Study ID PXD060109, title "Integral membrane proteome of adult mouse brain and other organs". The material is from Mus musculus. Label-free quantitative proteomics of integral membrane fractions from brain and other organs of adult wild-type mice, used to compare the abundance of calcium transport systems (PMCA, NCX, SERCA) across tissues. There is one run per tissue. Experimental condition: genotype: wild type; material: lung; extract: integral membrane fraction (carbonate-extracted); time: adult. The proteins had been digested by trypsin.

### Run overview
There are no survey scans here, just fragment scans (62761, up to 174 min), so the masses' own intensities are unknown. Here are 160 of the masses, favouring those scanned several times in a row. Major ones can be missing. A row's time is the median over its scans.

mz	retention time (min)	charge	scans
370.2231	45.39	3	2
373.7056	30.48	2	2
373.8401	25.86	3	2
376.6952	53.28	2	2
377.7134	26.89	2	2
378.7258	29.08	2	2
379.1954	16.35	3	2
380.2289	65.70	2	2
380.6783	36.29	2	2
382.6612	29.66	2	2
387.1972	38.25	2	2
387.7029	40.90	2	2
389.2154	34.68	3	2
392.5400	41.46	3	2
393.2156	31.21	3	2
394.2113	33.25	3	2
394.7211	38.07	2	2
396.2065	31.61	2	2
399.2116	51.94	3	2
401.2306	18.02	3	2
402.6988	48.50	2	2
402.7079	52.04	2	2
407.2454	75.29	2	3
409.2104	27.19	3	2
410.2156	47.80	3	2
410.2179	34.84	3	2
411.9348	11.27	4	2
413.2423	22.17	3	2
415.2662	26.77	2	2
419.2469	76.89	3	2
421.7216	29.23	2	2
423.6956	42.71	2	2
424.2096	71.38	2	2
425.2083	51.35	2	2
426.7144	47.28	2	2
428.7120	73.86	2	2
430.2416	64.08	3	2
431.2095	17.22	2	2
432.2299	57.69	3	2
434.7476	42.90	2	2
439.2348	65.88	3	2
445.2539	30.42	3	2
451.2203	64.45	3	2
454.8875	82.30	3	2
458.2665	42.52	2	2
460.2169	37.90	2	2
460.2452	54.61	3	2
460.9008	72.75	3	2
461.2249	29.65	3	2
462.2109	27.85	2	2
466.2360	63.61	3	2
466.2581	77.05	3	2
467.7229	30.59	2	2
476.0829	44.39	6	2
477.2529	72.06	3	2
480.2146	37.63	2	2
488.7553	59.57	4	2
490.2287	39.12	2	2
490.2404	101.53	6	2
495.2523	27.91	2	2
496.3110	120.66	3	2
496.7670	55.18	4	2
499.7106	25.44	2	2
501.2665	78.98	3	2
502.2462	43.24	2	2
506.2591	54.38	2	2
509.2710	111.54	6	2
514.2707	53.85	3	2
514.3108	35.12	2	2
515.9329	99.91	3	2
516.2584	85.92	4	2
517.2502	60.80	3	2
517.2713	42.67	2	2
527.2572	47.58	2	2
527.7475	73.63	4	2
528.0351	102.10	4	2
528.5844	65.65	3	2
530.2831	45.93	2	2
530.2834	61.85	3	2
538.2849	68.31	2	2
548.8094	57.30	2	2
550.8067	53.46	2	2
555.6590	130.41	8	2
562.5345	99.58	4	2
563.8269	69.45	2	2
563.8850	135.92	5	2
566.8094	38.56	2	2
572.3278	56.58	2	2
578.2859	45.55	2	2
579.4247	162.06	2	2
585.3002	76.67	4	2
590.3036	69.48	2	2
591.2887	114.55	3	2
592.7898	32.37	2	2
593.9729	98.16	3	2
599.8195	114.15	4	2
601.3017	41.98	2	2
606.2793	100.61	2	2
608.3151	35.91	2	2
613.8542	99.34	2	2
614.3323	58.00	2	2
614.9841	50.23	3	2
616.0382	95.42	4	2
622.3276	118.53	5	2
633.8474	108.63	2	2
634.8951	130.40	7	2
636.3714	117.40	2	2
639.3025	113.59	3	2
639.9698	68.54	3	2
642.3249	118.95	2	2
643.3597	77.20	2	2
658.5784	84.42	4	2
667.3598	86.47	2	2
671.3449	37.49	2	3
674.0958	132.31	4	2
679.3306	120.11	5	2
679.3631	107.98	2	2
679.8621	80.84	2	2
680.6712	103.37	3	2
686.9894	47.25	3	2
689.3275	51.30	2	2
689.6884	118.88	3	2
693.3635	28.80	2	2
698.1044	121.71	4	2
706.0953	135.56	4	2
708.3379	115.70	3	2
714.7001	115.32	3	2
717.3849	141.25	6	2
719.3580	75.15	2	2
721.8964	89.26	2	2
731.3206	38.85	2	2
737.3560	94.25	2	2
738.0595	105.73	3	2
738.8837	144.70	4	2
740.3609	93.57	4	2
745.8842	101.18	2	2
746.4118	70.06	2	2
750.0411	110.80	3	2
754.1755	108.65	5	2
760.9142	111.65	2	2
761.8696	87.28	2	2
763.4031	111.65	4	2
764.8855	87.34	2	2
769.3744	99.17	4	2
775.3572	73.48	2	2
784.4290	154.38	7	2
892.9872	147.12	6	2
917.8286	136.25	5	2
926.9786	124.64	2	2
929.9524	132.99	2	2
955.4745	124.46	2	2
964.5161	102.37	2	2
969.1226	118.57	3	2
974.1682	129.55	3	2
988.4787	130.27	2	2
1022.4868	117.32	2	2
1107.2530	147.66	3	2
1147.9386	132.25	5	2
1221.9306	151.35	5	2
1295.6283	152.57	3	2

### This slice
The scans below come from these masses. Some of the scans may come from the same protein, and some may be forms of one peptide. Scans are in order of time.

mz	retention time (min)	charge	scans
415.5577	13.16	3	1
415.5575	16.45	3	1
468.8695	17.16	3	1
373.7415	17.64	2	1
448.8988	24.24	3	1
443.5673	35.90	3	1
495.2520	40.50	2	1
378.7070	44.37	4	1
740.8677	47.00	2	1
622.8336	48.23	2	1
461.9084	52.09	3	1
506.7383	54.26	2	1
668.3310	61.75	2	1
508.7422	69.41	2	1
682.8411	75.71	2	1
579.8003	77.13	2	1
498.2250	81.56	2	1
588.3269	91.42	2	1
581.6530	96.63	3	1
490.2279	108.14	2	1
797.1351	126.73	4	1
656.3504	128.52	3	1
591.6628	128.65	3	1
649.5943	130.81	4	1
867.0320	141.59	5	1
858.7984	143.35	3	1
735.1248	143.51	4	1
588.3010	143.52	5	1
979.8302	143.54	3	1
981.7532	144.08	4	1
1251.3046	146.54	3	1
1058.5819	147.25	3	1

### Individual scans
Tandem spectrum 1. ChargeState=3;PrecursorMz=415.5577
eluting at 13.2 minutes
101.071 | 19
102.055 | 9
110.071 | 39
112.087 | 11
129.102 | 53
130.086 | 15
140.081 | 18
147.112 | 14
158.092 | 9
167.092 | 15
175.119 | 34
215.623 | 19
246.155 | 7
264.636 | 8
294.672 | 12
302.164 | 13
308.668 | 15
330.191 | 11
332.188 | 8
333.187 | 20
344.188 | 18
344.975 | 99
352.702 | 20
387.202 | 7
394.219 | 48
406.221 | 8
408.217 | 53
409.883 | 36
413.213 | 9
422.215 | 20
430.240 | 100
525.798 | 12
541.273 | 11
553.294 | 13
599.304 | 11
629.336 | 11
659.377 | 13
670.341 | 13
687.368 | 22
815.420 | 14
Top hit: H(+57.02)PRPAAQPSAR - leaning; alternatively (+57.02)-HPRPAAQPSAR - doubtful
The doubt is over which residue is modified.
Source protein: Mitochondrial carrier homolog 1 (Mtch1, Q791T5)
Peaks accounted for, assuming the first:
mz,ion
430.240,y4
408.217,b7++
110.071,H immonium
409.883,parent-NH3+++
175.119,y1
687.368,b6
333.187,y3
101.071,Q immonium
215.623,y4++
344.188,b6++
308.668,b5++
167.092,a1
815.420,b7
670.341,b6-NH3
659.377,a6
525.798,y10++
599.304,b5-NH3
629.336,y6
112.087,R-NH3 immonium
541.273,y5-NH3
158.092,y1-NH3
413.213,y4-NH3
264.636,b4-NH3++
246.155,y2

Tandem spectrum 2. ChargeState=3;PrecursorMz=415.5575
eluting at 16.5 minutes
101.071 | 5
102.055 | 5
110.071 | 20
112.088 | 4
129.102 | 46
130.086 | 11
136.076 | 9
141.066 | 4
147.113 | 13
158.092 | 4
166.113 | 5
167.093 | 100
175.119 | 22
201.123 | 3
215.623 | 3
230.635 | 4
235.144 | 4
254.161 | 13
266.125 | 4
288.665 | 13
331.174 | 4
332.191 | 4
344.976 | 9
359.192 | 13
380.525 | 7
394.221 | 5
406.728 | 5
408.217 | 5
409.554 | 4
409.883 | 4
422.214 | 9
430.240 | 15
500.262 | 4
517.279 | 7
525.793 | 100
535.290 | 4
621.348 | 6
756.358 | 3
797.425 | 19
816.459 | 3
Top hit: H(+57.02)PRPAAQPSAR - leaning; alternatively (+57.02)-HPRPAAQPSAR - doubtful
The doubt is over which residue is modified.
Source protein: Mitochondrial carrier homolog 1 (Mtch1, Q791T5)
Peaks accounted for, assuming the first:
mz,ion
167.093,a1
525.793,y10++
175.119,y1
110.071,H immonium
797.425,y8
430.240,y4
254.161,internal-PR
517.279,y10-NH3++
621.348,internal-PRPAAQ
408.217,b7++
101.071,Q immonium
112.088,R-NH3 immonium
158.092,y1-NH3
409.883,parent-NH3+++
409.554,parent-H2O+++
500.262,b9++
215.623,y4++

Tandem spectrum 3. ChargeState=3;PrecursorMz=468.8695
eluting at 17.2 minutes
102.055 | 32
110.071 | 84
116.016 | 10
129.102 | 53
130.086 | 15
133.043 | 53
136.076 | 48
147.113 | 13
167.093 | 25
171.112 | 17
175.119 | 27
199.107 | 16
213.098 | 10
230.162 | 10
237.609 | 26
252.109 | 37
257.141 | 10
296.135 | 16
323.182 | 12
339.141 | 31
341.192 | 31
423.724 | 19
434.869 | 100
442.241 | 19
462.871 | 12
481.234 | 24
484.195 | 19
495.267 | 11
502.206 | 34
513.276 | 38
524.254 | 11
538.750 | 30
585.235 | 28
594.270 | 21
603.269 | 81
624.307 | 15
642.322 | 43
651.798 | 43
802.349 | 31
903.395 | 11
Top hit: HNSYTC(+57.02)EATH(+57.02)K - fairly confident
Source protein: IgE L chain kappa (A0A0D5ZY64)
Peaks accounted for:
mz,ion
110.071,H immonium
133.043,C(cam) immonium
129.102,y1-H2O
136.076,Y immonium
642.322,y5
513.276,y4
252.109,b2
502.206,b4
102.055,E immonium
339.141,b3
802.349,y6
341.192,y2
585.235,b5-H2O
442.241,y3
484.195,b4-H2O
296.135,internal-TH(+57.02)
624.307,y5-H2O
130.086,y1-NH3
147.113,y1
462.871,parent-H2O+++
323.182,y2-H2O
903.395,y7
495.267,y4-H2O
257.141,y4++

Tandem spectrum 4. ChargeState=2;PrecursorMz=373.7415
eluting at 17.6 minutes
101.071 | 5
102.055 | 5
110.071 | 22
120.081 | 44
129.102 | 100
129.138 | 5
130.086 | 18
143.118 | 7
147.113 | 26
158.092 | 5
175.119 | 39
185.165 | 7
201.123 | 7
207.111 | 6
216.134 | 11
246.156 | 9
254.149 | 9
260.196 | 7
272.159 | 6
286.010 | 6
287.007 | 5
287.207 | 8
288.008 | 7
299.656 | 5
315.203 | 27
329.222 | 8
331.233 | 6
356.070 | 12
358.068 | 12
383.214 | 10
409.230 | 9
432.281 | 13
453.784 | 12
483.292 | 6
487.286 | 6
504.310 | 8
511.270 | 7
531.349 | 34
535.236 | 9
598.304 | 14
Top hit: SKVTAIK - confident
Source protein: BET1 homolog (Bet1, O35623)
Peaks accounted for:
mz,ion
129.102,y1-H2O
531.349,y5
315.203,b3
147.113,y1
130.086,y1-NH3
432.281,y4
216.134,b2
254.149,internal-VTA-H2O
287.207,a3
260.196,y2
487.286,b5
272.159,internal-VTA
331.233,y3

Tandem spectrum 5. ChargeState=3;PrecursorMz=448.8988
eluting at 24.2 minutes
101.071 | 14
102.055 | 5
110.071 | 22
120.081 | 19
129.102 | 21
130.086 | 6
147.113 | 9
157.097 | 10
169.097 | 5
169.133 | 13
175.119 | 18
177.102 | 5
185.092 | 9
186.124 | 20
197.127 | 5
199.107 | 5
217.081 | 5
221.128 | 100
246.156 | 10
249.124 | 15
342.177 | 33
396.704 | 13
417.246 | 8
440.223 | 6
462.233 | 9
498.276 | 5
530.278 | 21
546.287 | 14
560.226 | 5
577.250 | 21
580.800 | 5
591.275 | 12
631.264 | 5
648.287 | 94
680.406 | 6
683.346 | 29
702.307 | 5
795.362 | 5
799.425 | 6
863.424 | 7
Top hit: SPTPVTM(+15.99)EKNPK - fairly confident
Source protein: Transmembrane protein 100 (Tmem100, Q9CQG9)
Peaks accounted for:
mz,ion
530.278,y9++
129.102,y1-H2O
591.275,b11-NH3++
157.097,a2
185.092,b2
147.113,y1
863.424,y7
799.425,y7-CH4SO
130.086,y1-NH3
498.276,y9-CH4SO++
102.055,E immonium
580.800,y10++

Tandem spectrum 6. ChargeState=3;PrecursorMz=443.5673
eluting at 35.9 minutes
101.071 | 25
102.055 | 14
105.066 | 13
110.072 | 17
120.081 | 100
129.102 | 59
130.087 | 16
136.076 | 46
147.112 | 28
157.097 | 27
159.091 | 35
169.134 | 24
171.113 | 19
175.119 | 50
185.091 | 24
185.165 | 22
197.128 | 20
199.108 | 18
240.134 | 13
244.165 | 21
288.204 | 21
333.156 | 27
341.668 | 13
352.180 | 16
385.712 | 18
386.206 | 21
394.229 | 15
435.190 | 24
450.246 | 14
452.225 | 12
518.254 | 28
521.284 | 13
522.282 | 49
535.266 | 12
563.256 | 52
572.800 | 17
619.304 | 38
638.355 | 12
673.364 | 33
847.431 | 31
Relative to scan 5, this peptide measures about 15.99 Da lighter. Recurring here: scan 5's b2 and y1. Shifted by that mass, divided by the ion's charge: scan 5's y7 to 847.431, y9++ to 522.282, y10++ to 572.800.
Top hit: SPTPVTMEKNPK - fairly confident
Source protein: Transmembrane protein 100 (Tmem100, Q9CQG9)
Peaks accounted for:
mz,ion
129.102,y1-H2O
522.282,y9++
847.431,y7
147.112,y1
157.097,a2
185.091,b2
244.165,y2
572.800,y10++
130.087,y1-NH3
102.055,E immonium

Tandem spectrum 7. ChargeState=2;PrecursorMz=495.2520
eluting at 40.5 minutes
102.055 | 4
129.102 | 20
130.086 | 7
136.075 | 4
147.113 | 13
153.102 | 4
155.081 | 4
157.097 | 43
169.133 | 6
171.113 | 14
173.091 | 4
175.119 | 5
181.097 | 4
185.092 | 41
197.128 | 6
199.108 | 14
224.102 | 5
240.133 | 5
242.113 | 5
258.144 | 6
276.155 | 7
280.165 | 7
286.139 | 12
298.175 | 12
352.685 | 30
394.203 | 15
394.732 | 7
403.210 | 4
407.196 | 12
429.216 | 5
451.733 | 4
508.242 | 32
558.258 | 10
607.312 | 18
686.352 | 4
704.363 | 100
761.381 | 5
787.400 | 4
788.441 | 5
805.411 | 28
Relative to scan 6, the neutral mass is about 339.19 Da lighter. Shared peaks include scan 6's b2 and y1. Moved by the same mass, divided by the ion's charge: that scan's y7 to 508.242 (y4 here), y9++ to 352.685 (y6++ here), y10++ to 403.210 (y7++ here).
Top hit: SPTPVTMEK - confident
Source protein: Transmembrane protein 100 (Tmem100, Q9CQG9)
Peaks accounted for:
mz,ion
704.363,y6
157.097,a2
185.092,b2
508.242,y4
352.685,y6++
805.411,y7
129.102,y1-H2O
607.312,y5
394.203,y7-H2O++
171.113,internal-PT-CO
199.108,internal-PT
147.113,y1
286.139,b3
407.196,y3
298.175,internal-TPV
558.258,internal-PVTME
276.155,y2
130.086,y1-NH3
280.165,internal-TPV-H2O
169.133,internal-PV-CO
258.144,a3
197.128,internal-PV
429.216,internal-PVTM
181.097,internal-PT-H2O
451.733,y8++
787.400,y7-H2O
686.352,y6-H2O
403.210,y7++
102.055,E immonium

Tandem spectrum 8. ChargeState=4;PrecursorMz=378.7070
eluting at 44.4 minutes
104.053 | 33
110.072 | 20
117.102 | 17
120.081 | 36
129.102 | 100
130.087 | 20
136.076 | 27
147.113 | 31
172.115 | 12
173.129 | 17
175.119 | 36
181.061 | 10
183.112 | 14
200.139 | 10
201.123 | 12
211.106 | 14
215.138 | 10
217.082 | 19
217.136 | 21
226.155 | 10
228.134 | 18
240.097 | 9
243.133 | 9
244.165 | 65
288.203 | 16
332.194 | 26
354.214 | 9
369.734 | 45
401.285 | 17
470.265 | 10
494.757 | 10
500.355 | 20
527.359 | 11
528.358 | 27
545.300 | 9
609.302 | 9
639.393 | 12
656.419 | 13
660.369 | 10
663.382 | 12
Top hit: DESLKVDEHLAKK - tentative
Source protein: Annexin A3 (Anxa3, O35639), if the peptide is right
Peaks accounted for:
mz,ion
129.102,y1-H2O
147.113,y1
130.087,y1-NH3
110.072,H immonium
217.082,a2
470.265,y8++
354.214,y6-H2O++

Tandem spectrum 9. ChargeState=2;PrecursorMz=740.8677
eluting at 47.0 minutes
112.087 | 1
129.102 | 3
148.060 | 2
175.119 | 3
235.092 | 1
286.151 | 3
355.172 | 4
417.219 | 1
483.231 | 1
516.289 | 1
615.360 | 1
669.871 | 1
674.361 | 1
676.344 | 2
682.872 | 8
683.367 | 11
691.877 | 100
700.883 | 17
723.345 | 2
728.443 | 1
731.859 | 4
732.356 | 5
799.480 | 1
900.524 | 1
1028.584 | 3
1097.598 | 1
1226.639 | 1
Top hit: RES(+79.97)QTALVVNQR - confident
Source protein: Transmembrane protein 100 (Tmem100, Q9CQG9)
Peaks accounted for:
mz,ion
691.877,parent-H3PO4++
732.356,parent-NH3++
731.859,parent-H2O++
355.172,b3-H3PO4
286.151,b2
1028.584,y9
175.119,y1
799.480,y7
900.524,y8
516.289,y4
483.231,b8++
1097.598,y10-H3PO4
1226.639,y11-H3PO4
615.360,y5
112.087,R-NH3 immonium
417.219,y3
728.443,y6

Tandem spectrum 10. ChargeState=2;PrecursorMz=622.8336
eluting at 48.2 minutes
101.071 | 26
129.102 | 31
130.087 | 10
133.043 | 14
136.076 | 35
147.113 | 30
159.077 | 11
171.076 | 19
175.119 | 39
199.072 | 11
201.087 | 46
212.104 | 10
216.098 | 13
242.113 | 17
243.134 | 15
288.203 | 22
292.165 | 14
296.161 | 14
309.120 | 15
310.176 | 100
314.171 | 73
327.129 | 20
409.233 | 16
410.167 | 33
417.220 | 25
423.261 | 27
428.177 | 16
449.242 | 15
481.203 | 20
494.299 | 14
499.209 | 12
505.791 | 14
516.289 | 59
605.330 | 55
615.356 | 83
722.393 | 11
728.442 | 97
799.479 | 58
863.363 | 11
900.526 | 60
Against scan 9, this peptide measures about 236.07 Da lighter. The peaks in common include scan 9's y1, y3, y4, y5, y6, y7 and y8.
Top hit: ESQTALVVNQR - confident
Source protein: Transmembrane protein 100 (Tmem100, Q9CQG9)
Peaks accounted for:
mz,ion
728.442,y6
615.356,y5
900.526,y8
516.289,y4
799.479,y7
175.119,y1
101.071,Q immonium
417.220,y3
327.129,b3-H2O
428.177,b4-H2O
505.791,y9-H2O++
216.098,internal-SQ
199.072,b2-H2O

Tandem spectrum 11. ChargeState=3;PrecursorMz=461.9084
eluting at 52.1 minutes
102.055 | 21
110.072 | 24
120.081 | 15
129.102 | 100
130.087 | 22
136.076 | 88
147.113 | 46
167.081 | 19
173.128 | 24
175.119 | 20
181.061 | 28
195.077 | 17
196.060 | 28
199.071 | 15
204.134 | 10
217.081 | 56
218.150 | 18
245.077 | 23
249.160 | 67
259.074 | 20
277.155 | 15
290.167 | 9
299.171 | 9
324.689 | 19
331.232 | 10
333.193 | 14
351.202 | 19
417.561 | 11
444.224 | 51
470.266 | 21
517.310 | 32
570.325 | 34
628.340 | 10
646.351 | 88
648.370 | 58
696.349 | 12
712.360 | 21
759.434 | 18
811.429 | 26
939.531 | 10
Top hit: DESLKVDEHLAK - confident
Source protein: Annexin A3 (Anxa3, O35639)
Peaks accounted for:
mz,ion
129.102,y1-H2O
217.081,a2
147.113,y1
570.325,y10++
811.429,y7
110.072,H immonium
245.077,b2
130.087,y1-NH3
470.266,y8++
712.360,y6
102.055,E immonium
218.150,y2
331.232,y3
939.531,y8
290.167,y5-H2O++
299.171,y5++

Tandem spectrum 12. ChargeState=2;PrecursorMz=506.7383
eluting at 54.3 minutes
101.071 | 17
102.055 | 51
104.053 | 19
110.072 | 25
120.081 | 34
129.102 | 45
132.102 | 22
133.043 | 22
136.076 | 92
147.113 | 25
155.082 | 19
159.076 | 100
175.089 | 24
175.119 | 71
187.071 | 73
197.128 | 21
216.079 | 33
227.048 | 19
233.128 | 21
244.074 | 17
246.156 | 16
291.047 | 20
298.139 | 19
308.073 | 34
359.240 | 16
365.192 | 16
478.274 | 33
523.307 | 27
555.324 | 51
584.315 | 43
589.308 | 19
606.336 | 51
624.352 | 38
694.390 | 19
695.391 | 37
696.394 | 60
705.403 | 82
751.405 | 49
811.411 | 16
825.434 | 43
Top hit: C(+57.02)M(+15.99)VQFVGR - confident
Source protein: Mitochondrial carrier homolog 1 (Mtch1, Q791T5)
Peaks accounted for:
mz,ion
705.403,y6
175.119,y1
606.336,y5
308.073,b2
120.081,F immonium
478.274,y4
133.043,a1
104.053,M immonium
589.308,y5-NH3
244.074,b2-CH4SO
101.071,Q immonium

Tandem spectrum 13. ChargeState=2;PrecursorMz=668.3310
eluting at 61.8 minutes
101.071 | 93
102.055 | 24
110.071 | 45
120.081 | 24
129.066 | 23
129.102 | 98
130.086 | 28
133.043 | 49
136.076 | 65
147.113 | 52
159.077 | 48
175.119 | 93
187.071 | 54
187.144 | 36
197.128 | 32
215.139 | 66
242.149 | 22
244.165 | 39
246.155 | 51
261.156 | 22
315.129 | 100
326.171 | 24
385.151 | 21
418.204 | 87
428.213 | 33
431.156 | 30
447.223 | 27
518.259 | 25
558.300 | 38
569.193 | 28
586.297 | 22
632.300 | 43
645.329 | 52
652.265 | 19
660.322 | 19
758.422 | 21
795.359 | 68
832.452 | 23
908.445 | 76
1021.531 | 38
Top hit: DAQILYNAGENK - confident
Source protein: Annexin A3 (Anxa3, O35639)
Peaks accounted for:
mz,ion
315.129,b3
129.102,y1-H2O
101.071,Q immonium
908.445,y8
795.359,y7
136.076,Y immonium
187.071,b2
147.113,y1
159.077,a2
632.300,y6
1021.531,y9
428.213,b4
130.086,y1-NH3
447.223,y4
518.259,y5
102.055,E immonium
261.156,y2

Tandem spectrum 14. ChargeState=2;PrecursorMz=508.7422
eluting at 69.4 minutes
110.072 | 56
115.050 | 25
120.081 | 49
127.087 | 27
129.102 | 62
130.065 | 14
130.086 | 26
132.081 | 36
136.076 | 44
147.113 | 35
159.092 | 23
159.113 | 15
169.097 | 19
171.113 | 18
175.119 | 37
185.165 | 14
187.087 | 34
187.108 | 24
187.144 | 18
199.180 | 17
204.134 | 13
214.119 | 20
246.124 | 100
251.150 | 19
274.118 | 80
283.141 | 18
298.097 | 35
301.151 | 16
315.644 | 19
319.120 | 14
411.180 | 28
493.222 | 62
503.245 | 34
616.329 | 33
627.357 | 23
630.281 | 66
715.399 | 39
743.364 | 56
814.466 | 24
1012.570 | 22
Top hit: SWIHC(+57.02)WK - confident
Source protein: Mitochondrial carrier homolog 1 (Mtch1, Q791T5)
Peaks accounted for:
mz,ion
246.124,a2
274.118,b2
630.281,y4
493.222,y3
129.102,y1-H2O
110.072,H immonium
743.364,y5
147.113,y1
411.180,internal-IHC(+57.02)
130.086,y1-NH3
159.092,W immonium
315.644,y4++

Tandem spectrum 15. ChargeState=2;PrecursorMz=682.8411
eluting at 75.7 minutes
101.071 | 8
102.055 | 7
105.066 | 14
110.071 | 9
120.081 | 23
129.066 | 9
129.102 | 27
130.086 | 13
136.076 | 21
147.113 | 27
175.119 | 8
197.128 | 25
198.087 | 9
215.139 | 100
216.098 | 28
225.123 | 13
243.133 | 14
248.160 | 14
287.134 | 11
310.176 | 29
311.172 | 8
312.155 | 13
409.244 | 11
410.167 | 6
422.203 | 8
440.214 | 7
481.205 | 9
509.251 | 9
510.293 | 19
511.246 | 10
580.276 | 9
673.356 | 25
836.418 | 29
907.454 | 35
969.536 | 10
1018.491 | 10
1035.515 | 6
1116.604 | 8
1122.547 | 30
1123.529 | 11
Top hit: EISQAYYTVYK - confident
Source protein: Annexin A3 (Anxa3, O35639)
Peaks accounted for:
mz,ion
215.139,a2
907.454,y7
1122.547,y9
310.176,y2
836.418,y6
216.098,internal-SQ
129.102,y1-H2O
147.113,y1
673.356,y5
136.076,Y immonium
510.293,y4
243.133,b2
312.155,b3-H2O
130.086,y1-NH3
225.123,b2-H2O
409.244,y3
287.134,internal-SQA
511.246,b5-H2O
1018.491,y8-NH3
509.251,y8-H2O++
198.087,internal-SQ-H2O
101.071,Q immonium
440.214,b4-H2O
102.055,a1
1035.515,y8

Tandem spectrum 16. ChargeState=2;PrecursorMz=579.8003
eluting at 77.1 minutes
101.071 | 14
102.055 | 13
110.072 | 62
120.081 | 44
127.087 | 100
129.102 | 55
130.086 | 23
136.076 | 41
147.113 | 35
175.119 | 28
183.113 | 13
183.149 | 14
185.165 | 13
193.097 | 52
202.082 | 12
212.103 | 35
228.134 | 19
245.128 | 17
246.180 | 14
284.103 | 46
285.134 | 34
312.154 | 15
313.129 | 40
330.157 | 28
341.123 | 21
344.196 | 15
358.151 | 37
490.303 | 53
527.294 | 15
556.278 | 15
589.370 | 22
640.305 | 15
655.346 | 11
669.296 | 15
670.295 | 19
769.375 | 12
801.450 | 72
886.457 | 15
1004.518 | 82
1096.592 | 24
Top hit: unassigned

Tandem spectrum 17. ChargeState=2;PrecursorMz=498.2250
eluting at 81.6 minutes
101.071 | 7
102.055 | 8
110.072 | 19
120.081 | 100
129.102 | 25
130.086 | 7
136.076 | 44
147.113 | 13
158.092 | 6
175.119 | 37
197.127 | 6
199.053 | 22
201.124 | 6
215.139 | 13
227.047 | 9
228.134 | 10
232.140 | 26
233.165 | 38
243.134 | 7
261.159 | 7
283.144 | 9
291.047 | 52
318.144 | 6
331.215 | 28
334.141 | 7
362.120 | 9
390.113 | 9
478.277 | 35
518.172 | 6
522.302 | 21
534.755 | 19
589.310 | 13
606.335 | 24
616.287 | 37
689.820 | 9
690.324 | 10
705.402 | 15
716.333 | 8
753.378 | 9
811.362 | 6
Against scan 12, this peptide measures about 17.03 Da lighter. Shared peaks include that scan's y1, y4, y5 and y6. Shifted by that mass: scan 12's b2 to 291.047.
Top hit: C(+39.99)M(+15.99)VQFVGR - fairly confident
Source protein: Mitochondrial carrier homolog 1 (Mtch1, Q791T5)
Peaks accounted for:
mz,ion
120.081,F immonium
291.047,b2
175.119,y1
478.277,y4
232.140,y2
606.335,y5
705.402,y6
589.310,y5-NH3
228.134,internal-VQ
362.120,a3
390.113,b3
227.047,b2-CH4SO
101.071,Q immonium
518.172,b4
158.092,y1-NH3

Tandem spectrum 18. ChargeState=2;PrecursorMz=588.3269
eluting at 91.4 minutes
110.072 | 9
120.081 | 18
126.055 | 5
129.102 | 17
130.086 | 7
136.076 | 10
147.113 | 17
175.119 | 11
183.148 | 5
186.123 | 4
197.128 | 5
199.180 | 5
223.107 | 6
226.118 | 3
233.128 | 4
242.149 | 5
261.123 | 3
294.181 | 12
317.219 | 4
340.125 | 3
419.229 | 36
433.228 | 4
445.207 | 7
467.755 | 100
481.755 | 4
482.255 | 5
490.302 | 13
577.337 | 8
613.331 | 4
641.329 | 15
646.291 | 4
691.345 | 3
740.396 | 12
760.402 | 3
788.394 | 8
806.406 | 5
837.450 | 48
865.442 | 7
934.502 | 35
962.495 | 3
Top hit: AGLPPYSPVFK - confident
Source protein: Mitochondrial carrier homolog 1 (Mtch1, Q791T5)
Peaks accounted for:
mz,ion
467.755,y8++
837.450,y7
419.229,y7++
934.502,y8
120.081,F immonium
129.102,y1-H2O
147.113,y1
641.329,internal-PPYSPV
490.302,y4
294.181,y2
740.396,y6
136.076,Y immonium
577.337,y5
130.086,y1-NH3
445.207,internal-PPYS
242.149,b3
197.128,internal-PV
233.128,internal-PY-CO
691.345,internal-PYSPVF
261.123,internal-PY

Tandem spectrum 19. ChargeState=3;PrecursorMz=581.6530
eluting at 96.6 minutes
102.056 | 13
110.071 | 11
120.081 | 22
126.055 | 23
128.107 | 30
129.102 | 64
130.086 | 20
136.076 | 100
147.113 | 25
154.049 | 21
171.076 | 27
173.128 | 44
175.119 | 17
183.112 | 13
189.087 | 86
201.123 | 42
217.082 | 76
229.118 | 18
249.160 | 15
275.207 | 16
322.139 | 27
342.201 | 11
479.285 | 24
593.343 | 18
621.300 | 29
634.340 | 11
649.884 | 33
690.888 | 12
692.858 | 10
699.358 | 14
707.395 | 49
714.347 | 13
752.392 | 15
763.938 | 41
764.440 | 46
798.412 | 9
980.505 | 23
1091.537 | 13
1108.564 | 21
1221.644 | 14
Top hit: SEIDLLDIRHEFKK - confident
Source protein: Annexin A3 (Anxa3, O35639)
Peaks accounted for:
mz,ion
189.087,a2
217.082,b2
129.102,y1-H2O
707.395,y11++
764.440,y12++ 13C
763.938,y12++
649.884,y10++
147.113,y1
479.285,y7++
120.081,F immonium
130.086,y1-NH3
593.343,y9++
275.207,y2
102.056,E immonium
110.071,H immonium
342.201,internal-IDL
Probable co-eluting peptide: VTSAYLQDIENAYKK (3+, m/z 581.64): b2 201.123, y6 752.392, y8 980.505, y9 1108.564, y10 1221.644

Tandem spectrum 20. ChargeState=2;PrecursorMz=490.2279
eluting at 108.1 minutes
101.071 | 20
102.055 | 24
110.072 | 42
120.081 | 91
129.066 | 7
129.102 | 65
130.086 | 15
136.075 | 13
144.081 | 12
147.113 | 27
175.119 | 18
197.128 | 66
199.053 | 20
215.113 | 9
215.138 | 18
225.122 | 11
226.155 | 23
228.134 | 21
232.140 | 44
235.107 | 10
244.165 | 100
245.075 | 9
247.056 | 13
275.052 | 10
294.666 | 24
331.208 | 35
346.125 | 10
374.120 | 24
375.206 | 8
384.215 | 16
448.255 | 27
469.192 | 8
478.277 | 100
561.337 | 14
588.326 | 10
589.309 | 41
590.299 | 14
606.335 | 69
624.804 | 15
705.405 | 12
Compared with scan 17, the neutral mass is about 15.99 Da lighter. The peaks in common include that scan's y1, y2, y4, y5 and y6. Shifted by that mass: that scan's b2 to 275.052, b3 to 374.120.
Top hit: C(+39.99)MVQFVGR - leaning
Source protein: Mitochondrial carrier homolog 1 (Mtch1, Q791T5), if the peptide is right
Peaks accounted for:
mz,ion
478.277,y4
120.081,F immonium
606.335,y5
232.140,y2
589.309,y5-NH3
331.208,y3
374.120,b3
228.134,internal-VQ
101.071,Q immonium
175.119,y1
247.056,a2
705.405,y6
275.052,b2
346.125,a3
215.113,y2-NH3

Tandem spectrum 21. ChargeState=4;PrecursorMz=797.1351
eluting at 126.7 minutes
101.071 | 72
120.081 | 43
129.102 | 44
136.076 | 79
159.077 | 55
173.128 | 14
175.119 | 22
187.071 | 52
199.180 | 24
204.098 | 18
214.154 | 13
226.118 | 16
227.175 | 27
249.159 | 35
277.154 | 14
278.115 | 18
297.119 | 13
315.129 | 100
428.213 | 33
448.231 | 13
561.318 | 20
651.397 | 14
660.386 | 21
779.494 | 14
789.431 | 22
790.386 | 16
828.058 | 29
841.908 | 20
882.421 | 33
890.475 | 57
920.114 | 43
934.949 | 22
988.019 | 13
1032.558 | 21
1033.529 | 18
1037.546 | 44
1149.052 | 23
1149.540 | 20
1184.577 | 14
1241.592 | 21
Relative to scan 13, this peptide measures about 1849.86 Da heavier. Recurring here: that scan's b2, b3 and b4.
Top hit: DAQILYNAGENKWGTDEDKFTEVLC(+57.02)LR - confident
Source protein: Annexin A3 (Anxa3, O35639)
Peaks accounted for:
mz,ion
315.129,b3
136.076,Y immonium
101.071,Q immonium
890.475,y7
159.077,a2
187.071,b2
1037.546,y8
920.114,y23+++
120.081,F immonium
249.159,internal-LY-CO
428.213,b4
882.421,y22+++
828.058,y21+++
227.175,internal-IL
199.180,internal-IL-CO
1149.052,y19++
934.949,y15++
789.431,y6
175.119,y1
660.386,y5
1241.592,y21++
841.908,y14++
561.318,y4
278.115,internal-YN
277.154,internal-LY
1184.577,y20++
448.231,y3
297.119,b3-H2O

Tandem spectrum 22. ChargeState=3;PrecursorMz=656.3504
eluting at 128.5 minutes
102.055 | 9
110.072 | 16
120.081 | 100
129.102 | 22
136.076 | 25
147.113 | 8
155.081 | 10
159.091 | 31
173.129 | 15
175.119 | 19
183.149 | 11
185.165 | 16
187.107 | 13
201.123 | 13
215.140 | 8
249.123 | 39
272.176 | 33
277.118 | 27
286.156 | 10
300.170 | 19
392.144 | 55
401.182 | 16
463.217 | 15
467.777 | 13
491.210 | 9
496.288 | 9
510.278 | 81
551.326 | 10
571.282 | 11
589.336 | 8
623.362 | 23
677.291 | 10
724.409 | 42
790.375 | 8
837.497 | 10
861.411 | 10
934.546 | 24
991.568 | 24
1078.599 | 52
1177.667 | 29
Top hit: FEDVWIVSGPLTLPHTR - confident
Source protein: Nuclease EXOG, mitochondrial (Exog, Q8C163)
Peaks accounted for:
mz,ion
120.081,F immonium
510.278,y4
392.144,b3
1078.599,y10
724.409,y6
249.123,a2
272.176,internal-WI-CO
159.091,W immonium
1177.667,y11
277.118,b2
934.546,y8
991.568,y9
623.362,y5
300.170,internal-WI
175.119,y1
110.072,H immonium
401.182,internal-DVW
463.217,a4
467.777,y8++
187.107,internal-VS
677.291,b5
155.081,internal-GP
837.497,y7
286.156,internal-VW
491.210,b4
102.055,E immonium
496.288,y9++
215.140,internal-LT
790.375,b6
589.336,y11++

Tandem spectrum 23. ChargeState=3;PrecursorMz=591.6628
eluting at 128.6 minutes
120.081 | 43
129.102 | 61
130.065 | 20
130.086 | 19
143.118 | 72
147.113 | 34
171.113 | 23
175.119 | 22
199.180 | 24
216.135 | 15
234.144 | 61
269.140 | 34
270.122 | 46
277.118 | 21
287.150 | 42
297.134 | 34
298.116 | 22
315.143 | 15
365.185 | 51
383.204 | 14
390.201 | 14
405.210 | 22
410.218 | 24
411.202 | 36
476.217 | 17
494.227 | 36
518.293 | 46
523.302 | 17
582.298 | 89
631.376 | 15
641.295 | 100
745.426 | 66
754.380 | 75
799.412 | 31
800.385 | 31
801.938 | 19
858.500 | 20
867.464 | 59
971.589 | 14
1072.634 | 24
Top hit: GLGTDEKTLINILTER - confident
Source protein: Annexin A3 (Anxa3, O35639)
Peaks accounted for:
mz,ion
143.118,a2
745.426,y6
518.293,y4
1072.634,y9
171.113,b2
175.119,y1
405.210,y3
858.500,y7
801.938,y14++
631.376,y5
971.589,y8

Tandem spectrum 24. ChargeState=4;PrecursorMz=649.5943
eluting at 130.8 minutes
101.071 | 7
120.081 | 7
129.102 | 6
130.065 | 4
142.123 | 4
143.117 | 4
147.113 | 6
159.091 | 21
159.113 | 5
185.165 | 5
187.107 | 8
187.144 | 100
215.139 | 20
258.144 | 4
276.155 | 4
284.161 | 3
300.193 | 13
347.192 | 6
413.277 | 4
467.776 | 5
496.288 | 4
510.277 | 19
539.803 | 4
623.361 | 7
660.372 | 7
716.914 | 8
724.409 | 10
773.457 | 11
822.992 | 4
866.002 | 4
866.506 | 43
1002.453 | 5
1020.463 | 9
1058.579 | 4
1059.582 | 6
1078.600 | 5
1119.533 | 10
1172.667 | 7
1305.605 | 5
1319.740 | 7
Compared with scan 22, the neutral mass is about 628.32 Da heavier. Recurring here: scan 22's y4, y5, y6, y8++, y9++ and y10. Shifted by that mass: that scan's b3 to 1020.463 (b8 here), b4 to 1119.533 (b9 here), b5 to 1305.605 (b10 here).
Top hit: ELTERFEDVWIVSGPLTLPHTR - fairly confident
Source protein: Nuclease EXOG, mitochondrial (Exog, Q8C163)
Peaks accounted for:
mz,ion
159.091,W immonium
215.139,a2
510.277,y4
300.193,internal-IVS
724.409,y6
1119.533,b9
1020.463,b8
120.081,F immonium
623.361,y5
1078.600,y10
1305.605,b10
1002.453,b8-H2O
467.776,y8++
539.803,y10++
496.288,y9++

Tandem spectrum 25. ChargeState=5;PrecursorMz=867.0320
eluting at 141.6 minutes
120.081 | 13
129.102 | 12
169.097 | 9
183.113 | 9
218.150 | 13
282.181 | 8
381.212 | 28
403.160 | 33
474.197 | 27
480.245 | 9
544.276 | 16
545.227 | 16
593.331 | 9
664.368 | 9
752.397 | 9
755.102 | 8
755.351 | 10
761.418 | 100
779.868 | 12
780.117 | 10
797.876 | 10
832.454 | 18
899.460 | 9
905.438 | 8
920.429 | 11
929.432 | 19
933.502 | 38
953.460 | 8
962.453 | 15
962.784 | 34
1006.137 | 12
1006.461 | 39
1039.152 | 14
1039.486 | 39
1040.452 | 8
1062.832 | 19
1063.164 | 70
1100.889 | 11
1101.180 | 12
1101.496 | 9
Top hit: (-17.03)-QYQAAYEQELKDDLKGDLSGHFEHVMVALVTAPALFDAK - fairly confident
Source protein: Annexin A3 (Anxa3, O35639)
Peaks accounted for:
mz,ion
761.418,y7
1063.164,b28+++ 13C
1039.486,b27+++ 13C
933.502,y9
962.784,b25+++ 13C
403.160,b3
381.212,y7++
474.197,b4
1062.832,b28+++
929.432,b24+++
832.454,y8
544.276,internal-PALFD
962.453,b25+++
1039.152,b27+++
218.150,y2
120.081,F immonium
1006.137,b26+++
129.102,y1-H2O
169.097,internal-AP
593.331,y5
664.368,y6
480.245,y4
282.181,internal-PAL

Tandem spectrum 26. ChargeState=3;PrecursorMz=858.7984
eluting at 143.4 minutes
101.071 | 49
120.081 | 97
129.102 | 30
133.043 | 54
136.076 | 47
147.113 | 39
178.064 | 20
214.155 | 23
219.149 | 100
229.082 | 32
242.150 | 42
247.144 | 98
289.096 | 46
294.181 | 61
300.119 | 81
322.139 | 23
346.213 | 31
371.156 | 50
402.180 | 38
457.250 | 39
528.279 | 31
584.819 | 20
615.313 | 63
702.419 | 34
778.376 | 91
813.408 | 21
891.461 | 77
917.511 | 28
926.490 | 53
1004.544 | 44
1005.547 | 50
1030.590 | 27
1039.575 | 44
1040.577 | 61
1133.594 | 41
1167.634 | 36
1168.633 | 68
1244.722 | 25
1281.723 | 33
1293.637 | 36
Top hit: not identified
Several fragments fit a peptide of similar m/z: VFVLC(+57.02)HGLLQLC(+57.02)QLLYSAYFK (3+, m/z 858.12): y1 147.113, b2 247.144, y2 294.181, b3 346.213, y4 528.279, y5 615.313, y6 778.376, b7 813.408, y7 891.461, b8 926.490, y8 1004.544, b9 1039.575, b10 1167.634

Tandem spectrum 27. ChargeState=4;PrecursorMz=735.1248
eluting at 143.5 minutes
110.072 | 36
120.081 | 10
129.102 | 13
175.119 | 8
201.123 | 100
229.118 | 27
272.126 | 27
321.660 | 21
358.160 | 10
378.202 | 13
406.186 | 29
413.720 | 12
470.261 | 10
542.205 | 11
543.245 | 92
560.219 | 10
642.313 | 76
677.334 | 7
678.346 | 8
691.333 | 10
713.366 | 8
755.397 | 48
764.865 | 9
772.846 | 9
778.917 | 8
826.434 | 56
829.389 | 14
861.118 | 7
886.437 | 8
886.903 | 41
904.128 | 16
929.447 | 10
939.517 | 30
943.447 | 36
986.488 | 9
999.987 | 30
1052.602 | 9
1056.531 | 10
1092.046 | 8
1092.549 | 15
Top hit: DIEDSIKGELSGHFEDLLLAIVHC(+57.02)AR - confident
Source protein: Annexin A3 (Anxa3, O35639)
Peaks accounted for:
mz,ion
201.123,a2
543.245,y4
642.313,y5
826.434,y7
755.397,y6
886.903,b16++
110.072,H immonium
943.447,b17++
999.987,b18++
939.517,y8
406.186,y3
272.126,y4++
229.118,b2
321.660,y5++
1092.549,b20++ 13C
829.389,b15++
378.202,y6++
413.720,y7++
542.205,b5-H2O
358.160,b3
1056.531,b19++
470.261,y8++
560.219,b5
691.333,b13++
120.081,F immonium
764.865,b14++
1052.602,y9
778.917,y13++
175.119,y1
1092.046,b20++

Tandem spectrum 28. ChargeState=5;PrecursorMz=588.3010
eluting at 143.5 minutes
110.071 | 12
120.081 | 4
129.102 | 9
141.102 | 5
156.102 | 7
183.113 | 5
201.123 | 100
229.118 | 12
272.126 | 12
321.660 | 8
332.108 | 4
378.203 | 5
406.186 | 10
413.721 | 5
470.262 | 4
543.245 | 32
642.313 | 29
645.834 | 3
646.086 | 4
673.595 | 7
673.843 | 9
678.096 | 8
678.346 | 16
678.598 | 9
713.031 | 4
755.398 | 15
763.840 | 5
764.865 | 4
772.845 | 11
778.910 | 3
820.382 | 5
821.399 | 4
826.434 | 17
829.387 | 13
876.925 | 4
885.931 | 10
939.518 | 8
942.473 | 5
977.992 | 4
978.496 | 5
The same neutral mass as scan 27, at another charge and at about the same time. The peaks in common include scan 27's y5++, y6, y6++, y7, y7++, y8, y8++ and y13++.
Top hit: DIEDSIKGELSGHFEDLLLAIVHC(+57.02)AR - fairly confident
Source protein: Annexin A3 (Anxa3, O35639)
Peaks accounted for:
mz,ion
201.123,a2
543.245,y4
642.313,y5
826.434,y7
755.398,y6
829.387,b15++
272.126,y4++
110.071,H immonium
229.118,b2
406.186,y3
939.518,y8
321.660,y5++
413.721,y7++
378.203,y6++
820.382,b15-H2O++
713.031,y19+++
764.865,b14++
470.262,y8++
120.081,F immonium
332.108,internal-EDS
778.910,y13++

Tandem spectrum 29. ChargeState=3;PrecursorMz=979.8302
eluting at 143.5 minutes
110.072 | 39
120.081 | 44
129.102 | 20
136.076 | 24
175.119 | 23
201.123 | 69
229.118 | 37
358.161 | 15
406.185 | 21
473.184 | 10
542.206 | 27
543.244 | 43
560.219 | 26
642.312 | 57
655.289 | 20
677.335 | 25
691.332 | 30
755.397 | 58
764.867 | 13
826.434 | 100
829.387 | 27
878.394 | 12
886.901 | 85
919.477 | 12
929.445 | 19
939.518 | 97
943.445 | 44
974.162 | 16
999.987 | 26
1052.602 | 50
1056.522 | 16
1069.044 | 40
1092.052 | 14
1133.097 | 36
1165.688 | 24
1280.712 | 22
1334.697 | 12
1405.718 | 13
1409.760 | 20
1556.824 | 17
Same neutral mass as scan 28, at another charge and at about the same time. The peaks in common include scan 28's b14++, b15++, y3, y4, y5, y6, y7 and y8.
Top hit: DIEDSIKGELSGHFEDLLLAIVHC(+57.02)AR - confident
Source protein: Annexin A3 (Anxa3, O35639)
Peaks accounted for:
mz,ion
826.434,y7
939.518,y8
886.901,b16++
201.123,a2
755.397,y6
642.312,y5
1052.602,y9
943.445,b17++
120.081,F immonium
543.244,y4
1069.044,y19++
110.072,H immonium
229.118,b2
1133.097,y20++
691.332,b13++
829.387,b15++
542.206,b5-H2O
999.987,b18++
560.219,b5
1165.688,y10
175.119,y1
1280.712,y11
406.185,y3
655.289,b6-H2O
1409.760,y12
1556.824,y13
974.162,parent-NH3+++
1056.522,b19++
358.161,b3
1092.052,b20++
764.867,b14++
878.394,b16-NH3++
919.477,y16++
473.184,b4

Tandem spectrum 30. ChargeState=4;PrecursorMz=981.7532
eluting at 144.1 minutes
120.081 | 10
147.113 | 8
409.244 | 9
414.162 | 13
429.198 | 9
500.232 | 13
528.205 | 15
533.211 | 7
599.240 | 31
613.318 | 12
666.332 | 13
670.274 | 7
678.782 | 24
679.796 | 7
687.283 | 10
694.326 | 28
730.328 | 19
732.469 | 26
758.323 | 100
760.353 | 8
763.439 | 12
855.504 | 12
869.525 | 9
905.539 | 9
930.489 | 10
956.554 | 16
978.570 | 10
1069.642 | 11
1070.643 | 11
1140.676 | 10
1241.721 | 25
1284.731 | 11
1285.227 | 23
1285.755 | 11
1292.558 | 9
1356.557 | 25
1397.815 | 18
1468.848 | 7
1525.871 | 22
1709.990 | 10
Top hit: RM(+15.99)DGGPGAPGSGDNAPTTEALFVALGAGVTALSHPLLYVK - fairly confident
Source protein: Mitochondrial carrier homolog 1 (Mtch1, Q791T5)
Peaks accounted for:
mz,ion
758.323,b8
694.326,b8-CH4SO
732.469,y6
1356.557,b15
1241.721,y11
678.782,b15++
1285.227,y25++ 13C
1525.871,y15
730.328,a8
1397.815,y13
956.554,y8
528.205,internal-PGSGDN
414.162,internal-PGSGD
500.232,internal-PTTEA
613.318,internal-PTTEAL
763.439,y15++
855.504,y17++
1284.731,y25++
1070.643,y9 13C
1069.642,y9
978.570,y19++
1140.676,y10
687.283,b7
120.081,F immonium
1709.990,y17
869.525,y7
429.198,internal-PTTE
1292.558,b15-CH4SO
409.244,y3
147.113,y1
533.211,b5
1468.848,y14

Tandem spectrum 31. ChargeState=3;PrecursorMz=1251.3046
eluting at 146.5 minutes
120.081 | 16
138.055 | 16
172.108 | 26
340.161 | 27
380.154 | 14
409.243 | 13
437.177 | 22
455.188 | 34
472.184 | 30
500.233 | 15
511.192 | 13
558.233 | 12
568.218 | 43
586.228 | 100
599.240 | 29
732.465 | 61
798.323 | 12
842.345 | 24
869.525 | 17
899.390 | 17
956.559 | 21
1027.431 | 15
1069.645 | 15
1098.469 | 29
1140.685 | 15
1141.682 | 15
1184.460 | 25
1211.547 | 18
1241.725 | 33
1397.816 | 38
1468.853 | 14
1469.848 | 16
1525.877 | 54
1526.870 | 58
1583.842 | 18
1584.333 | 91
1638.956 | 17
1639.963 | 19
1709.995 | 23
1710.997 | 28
Compared with scan 30, the neutral mass is about 172.09 Da lighter. The peaks in common include that scan's y8, y9, y10, y11, y13, y14, y15 and y17. Moved by the same mass: scan 30's b8 to 586.228 (b7 here), b15 to 1184.460 (b14 here).
Top hit: MDGGPGAPGSGDNAPTTEALFVALGAGVTALSHPLLYVK - fairly confident
Source protein: Mitochondrial carrier homolog 1 (Mtch1, Q791T5)
Peaks accounted for:
mz,ion
586.228,b7
732.465,y6
1526.870,y15 13C
1525.877,y15
568.218,b7-H2O
1397.816,y13
1241.725,y11
1710.997,y17 13C
1184.460,b14
1709.995,y17
956.559,y8
1639.963,y16 13C
1583.842,y32++
869.525,y7
1638.956,y16
120.081,F immonium
1469.848,y14 13C
1069.645,y9
500.233,internal-PTTEA
1141.682,y10 13C
1140.685,y10
1468.853,y14
409.243,y3
558.233,a7

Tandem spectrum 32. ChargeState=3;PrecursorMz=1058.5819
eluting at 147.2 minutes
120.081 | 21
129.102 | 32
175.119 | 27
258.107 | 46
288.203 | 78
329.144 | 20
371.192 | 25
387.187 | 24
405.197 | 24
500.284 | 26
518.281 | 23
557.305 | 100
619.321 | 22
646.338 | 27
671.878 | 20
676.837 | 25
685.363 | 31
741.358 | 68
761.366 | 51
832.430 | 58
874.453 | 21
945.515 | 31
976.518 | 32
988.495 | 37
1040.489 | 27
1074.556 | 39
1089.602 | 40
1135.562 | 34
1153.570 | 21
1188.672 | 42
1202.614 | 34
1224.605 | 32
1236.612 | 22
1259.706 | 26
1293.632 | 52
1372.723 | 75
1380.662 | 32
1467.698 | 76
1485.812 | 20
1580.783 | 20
Top hit: LHLQQQLDLVATLSQLGLQELFQGPDLR - confident
Source protein: Alpha-2-antiplasmin (Serpinf2, Q61247)
Peaks accounted for:
mz,ion
557.305,y5
288.203,y2
1372.723,y12
832.430,y7
258.107,internal-QE
1188.672,b10
1089.602,b9
1074.556,y9
1202.614,y10
976.518,b8
945.515,y8
685.363,y6
175.119,y1
500.284,y4
1259.706,b11
371.192,internal-LQE
120.081,F immonium
1485.812,y13
671.878,b12-H2O++
Probable co-eluting peptide: EDPLKDLNDLAQELISSGTFNIDQIEEK (3+, m/z 1058.86): y3 405.197, y4 518.281, y5 646.338, y6 761.366, y7 874.453, y8 988.495, b9 1040.489, y9 1135.562, b10 1153.570, b11 1224.605, y10 1236.612, y11 1293.632, y12 1380.662, y13 1467.698, y14 1580.783

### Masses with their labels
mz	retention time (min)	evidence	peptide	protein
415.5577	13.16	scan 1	H(+57.02)PRPAAQPSAR (site uncertain)	Mtch1
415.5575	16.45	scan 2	H(+57.02)PRPAAQPSAR (site uncertain)	Mtch1
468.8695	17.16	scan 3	HNSYTC(+57.02)EATH(+57.02)K	IgE L chain kappa (A0A0D5ZY64)
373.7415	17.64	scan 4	SKVTAIK	Bet1
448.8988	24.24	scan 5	SPTPVTM(+15.99)EKNPK	Tmem100
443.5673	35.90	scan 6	SPTPVTMEKNPK	Tmem100
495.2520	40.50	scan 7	SPTPVTMEK	Tmem100
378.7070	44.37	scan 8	DESLKVDEHLAKK (uncertain)	Anxa3, if the peptide is right
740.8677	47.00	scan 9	RES(+79.97)QTALVVNQR	Tmem100
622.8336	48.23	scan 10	ESQTALVVNQR	Tmem100
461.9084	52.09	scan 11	DESLKVDEHLAK	Anxa3
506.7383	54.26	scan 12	C(+57.02)M(+15.99)VQFVGR	Mtch1
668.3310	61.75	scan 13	DAQILYNAGENK	Anxa3
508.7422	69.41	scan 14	SWIHC(+57.02)WK	Mtch1
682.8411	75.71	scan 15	EISQAYYTVYK	Anxa3
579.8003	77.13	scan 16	not assigned	-
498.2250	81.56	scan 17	C(+39.99)M(+15.99)VQFVGR	Mtch1
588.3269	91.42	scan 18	AGLPPYSPVFK	Mtch1
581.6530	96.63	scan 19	SEIDLLDIRHEFKK	Anxa3
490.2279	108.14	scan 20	C(+39.99)MVQFVGR (uncertain)	Mtch1, if the peptide is right
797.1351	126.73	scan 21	DAQILYNAGENKWGTDEDKFTEVLC(+57.02)LR	Anxa3
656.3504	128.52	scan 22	FEDVWIVSGPLTLPHTR	Exog
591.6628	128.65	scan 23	GLGTDEKTLINILTER	Anxa3
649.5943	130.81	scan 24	ELTERFEDVWIVSGPLTLPHTR	Exog
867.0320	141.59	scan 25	(-17.03)-QYQAAYEQELKDDLKGDLSGHFEHVMVALVTAPALFDAK	Anxa3
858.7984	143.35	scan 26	not assigned	-
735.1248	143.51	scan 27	DIEDSIKGELSGHFEDLLLAIVHC(+57.02)AR	Anxa3
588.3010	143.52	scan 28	DIEDSIKGELSGHFEDLLLAIVHC(+57.02)AR	Anxa3
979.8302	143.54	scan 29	DIEDSIKGELSGHFEDLLLAIVHC(+57.02)AR	Anxa3
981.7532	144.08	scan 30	RM(+15.99)DGGPGAPGSGDNAPTTEALFVALGAGVTALSHPLLYVK	Mtch1
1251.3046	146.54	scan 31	MDGGPGAPGSGDNAPTTEALFVALGAGVTALSHPLLYVK	Mtch1
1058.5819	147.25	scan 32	LHLQQQLDLVATLSQLGLQELFQGPDLR	Serpinf2

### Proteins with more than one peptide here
- Scans 1, 2, 12, 14, 17, 18, 30 and 31: 6 peptides of Mitochondrial carrier homolog 1 (Mtch1, Q791T5). These scans cover residues 53-103, 222-229 and 344-361 of its 389 residues. Scan 20 may belong here too.
- Scans 5, 6, 7, 9 and 10: 4 peptides of Transmembrane protein 100 (Tmem100, Q9CQG9). These scans cover residues 15-26 and 119-130 of its 134 residues.
- Scans 11, 13, 15, 19, 21, 23, 25, 27, 28 and 29: 8 peptides of Annexin A3 (Anxa3, O35639). These scans cover residues 33-48, 59-97, 127-137, 165-176, 178-204, 223-248 and 280-293 of its 323 residues. Scan 8 may belong here too.
- Scans 22 and 24: 2 peptides of Nuclease EXOG, mitochondrial (Exog, Q8C163). These scans cover residues 184-205 of its 368 residues.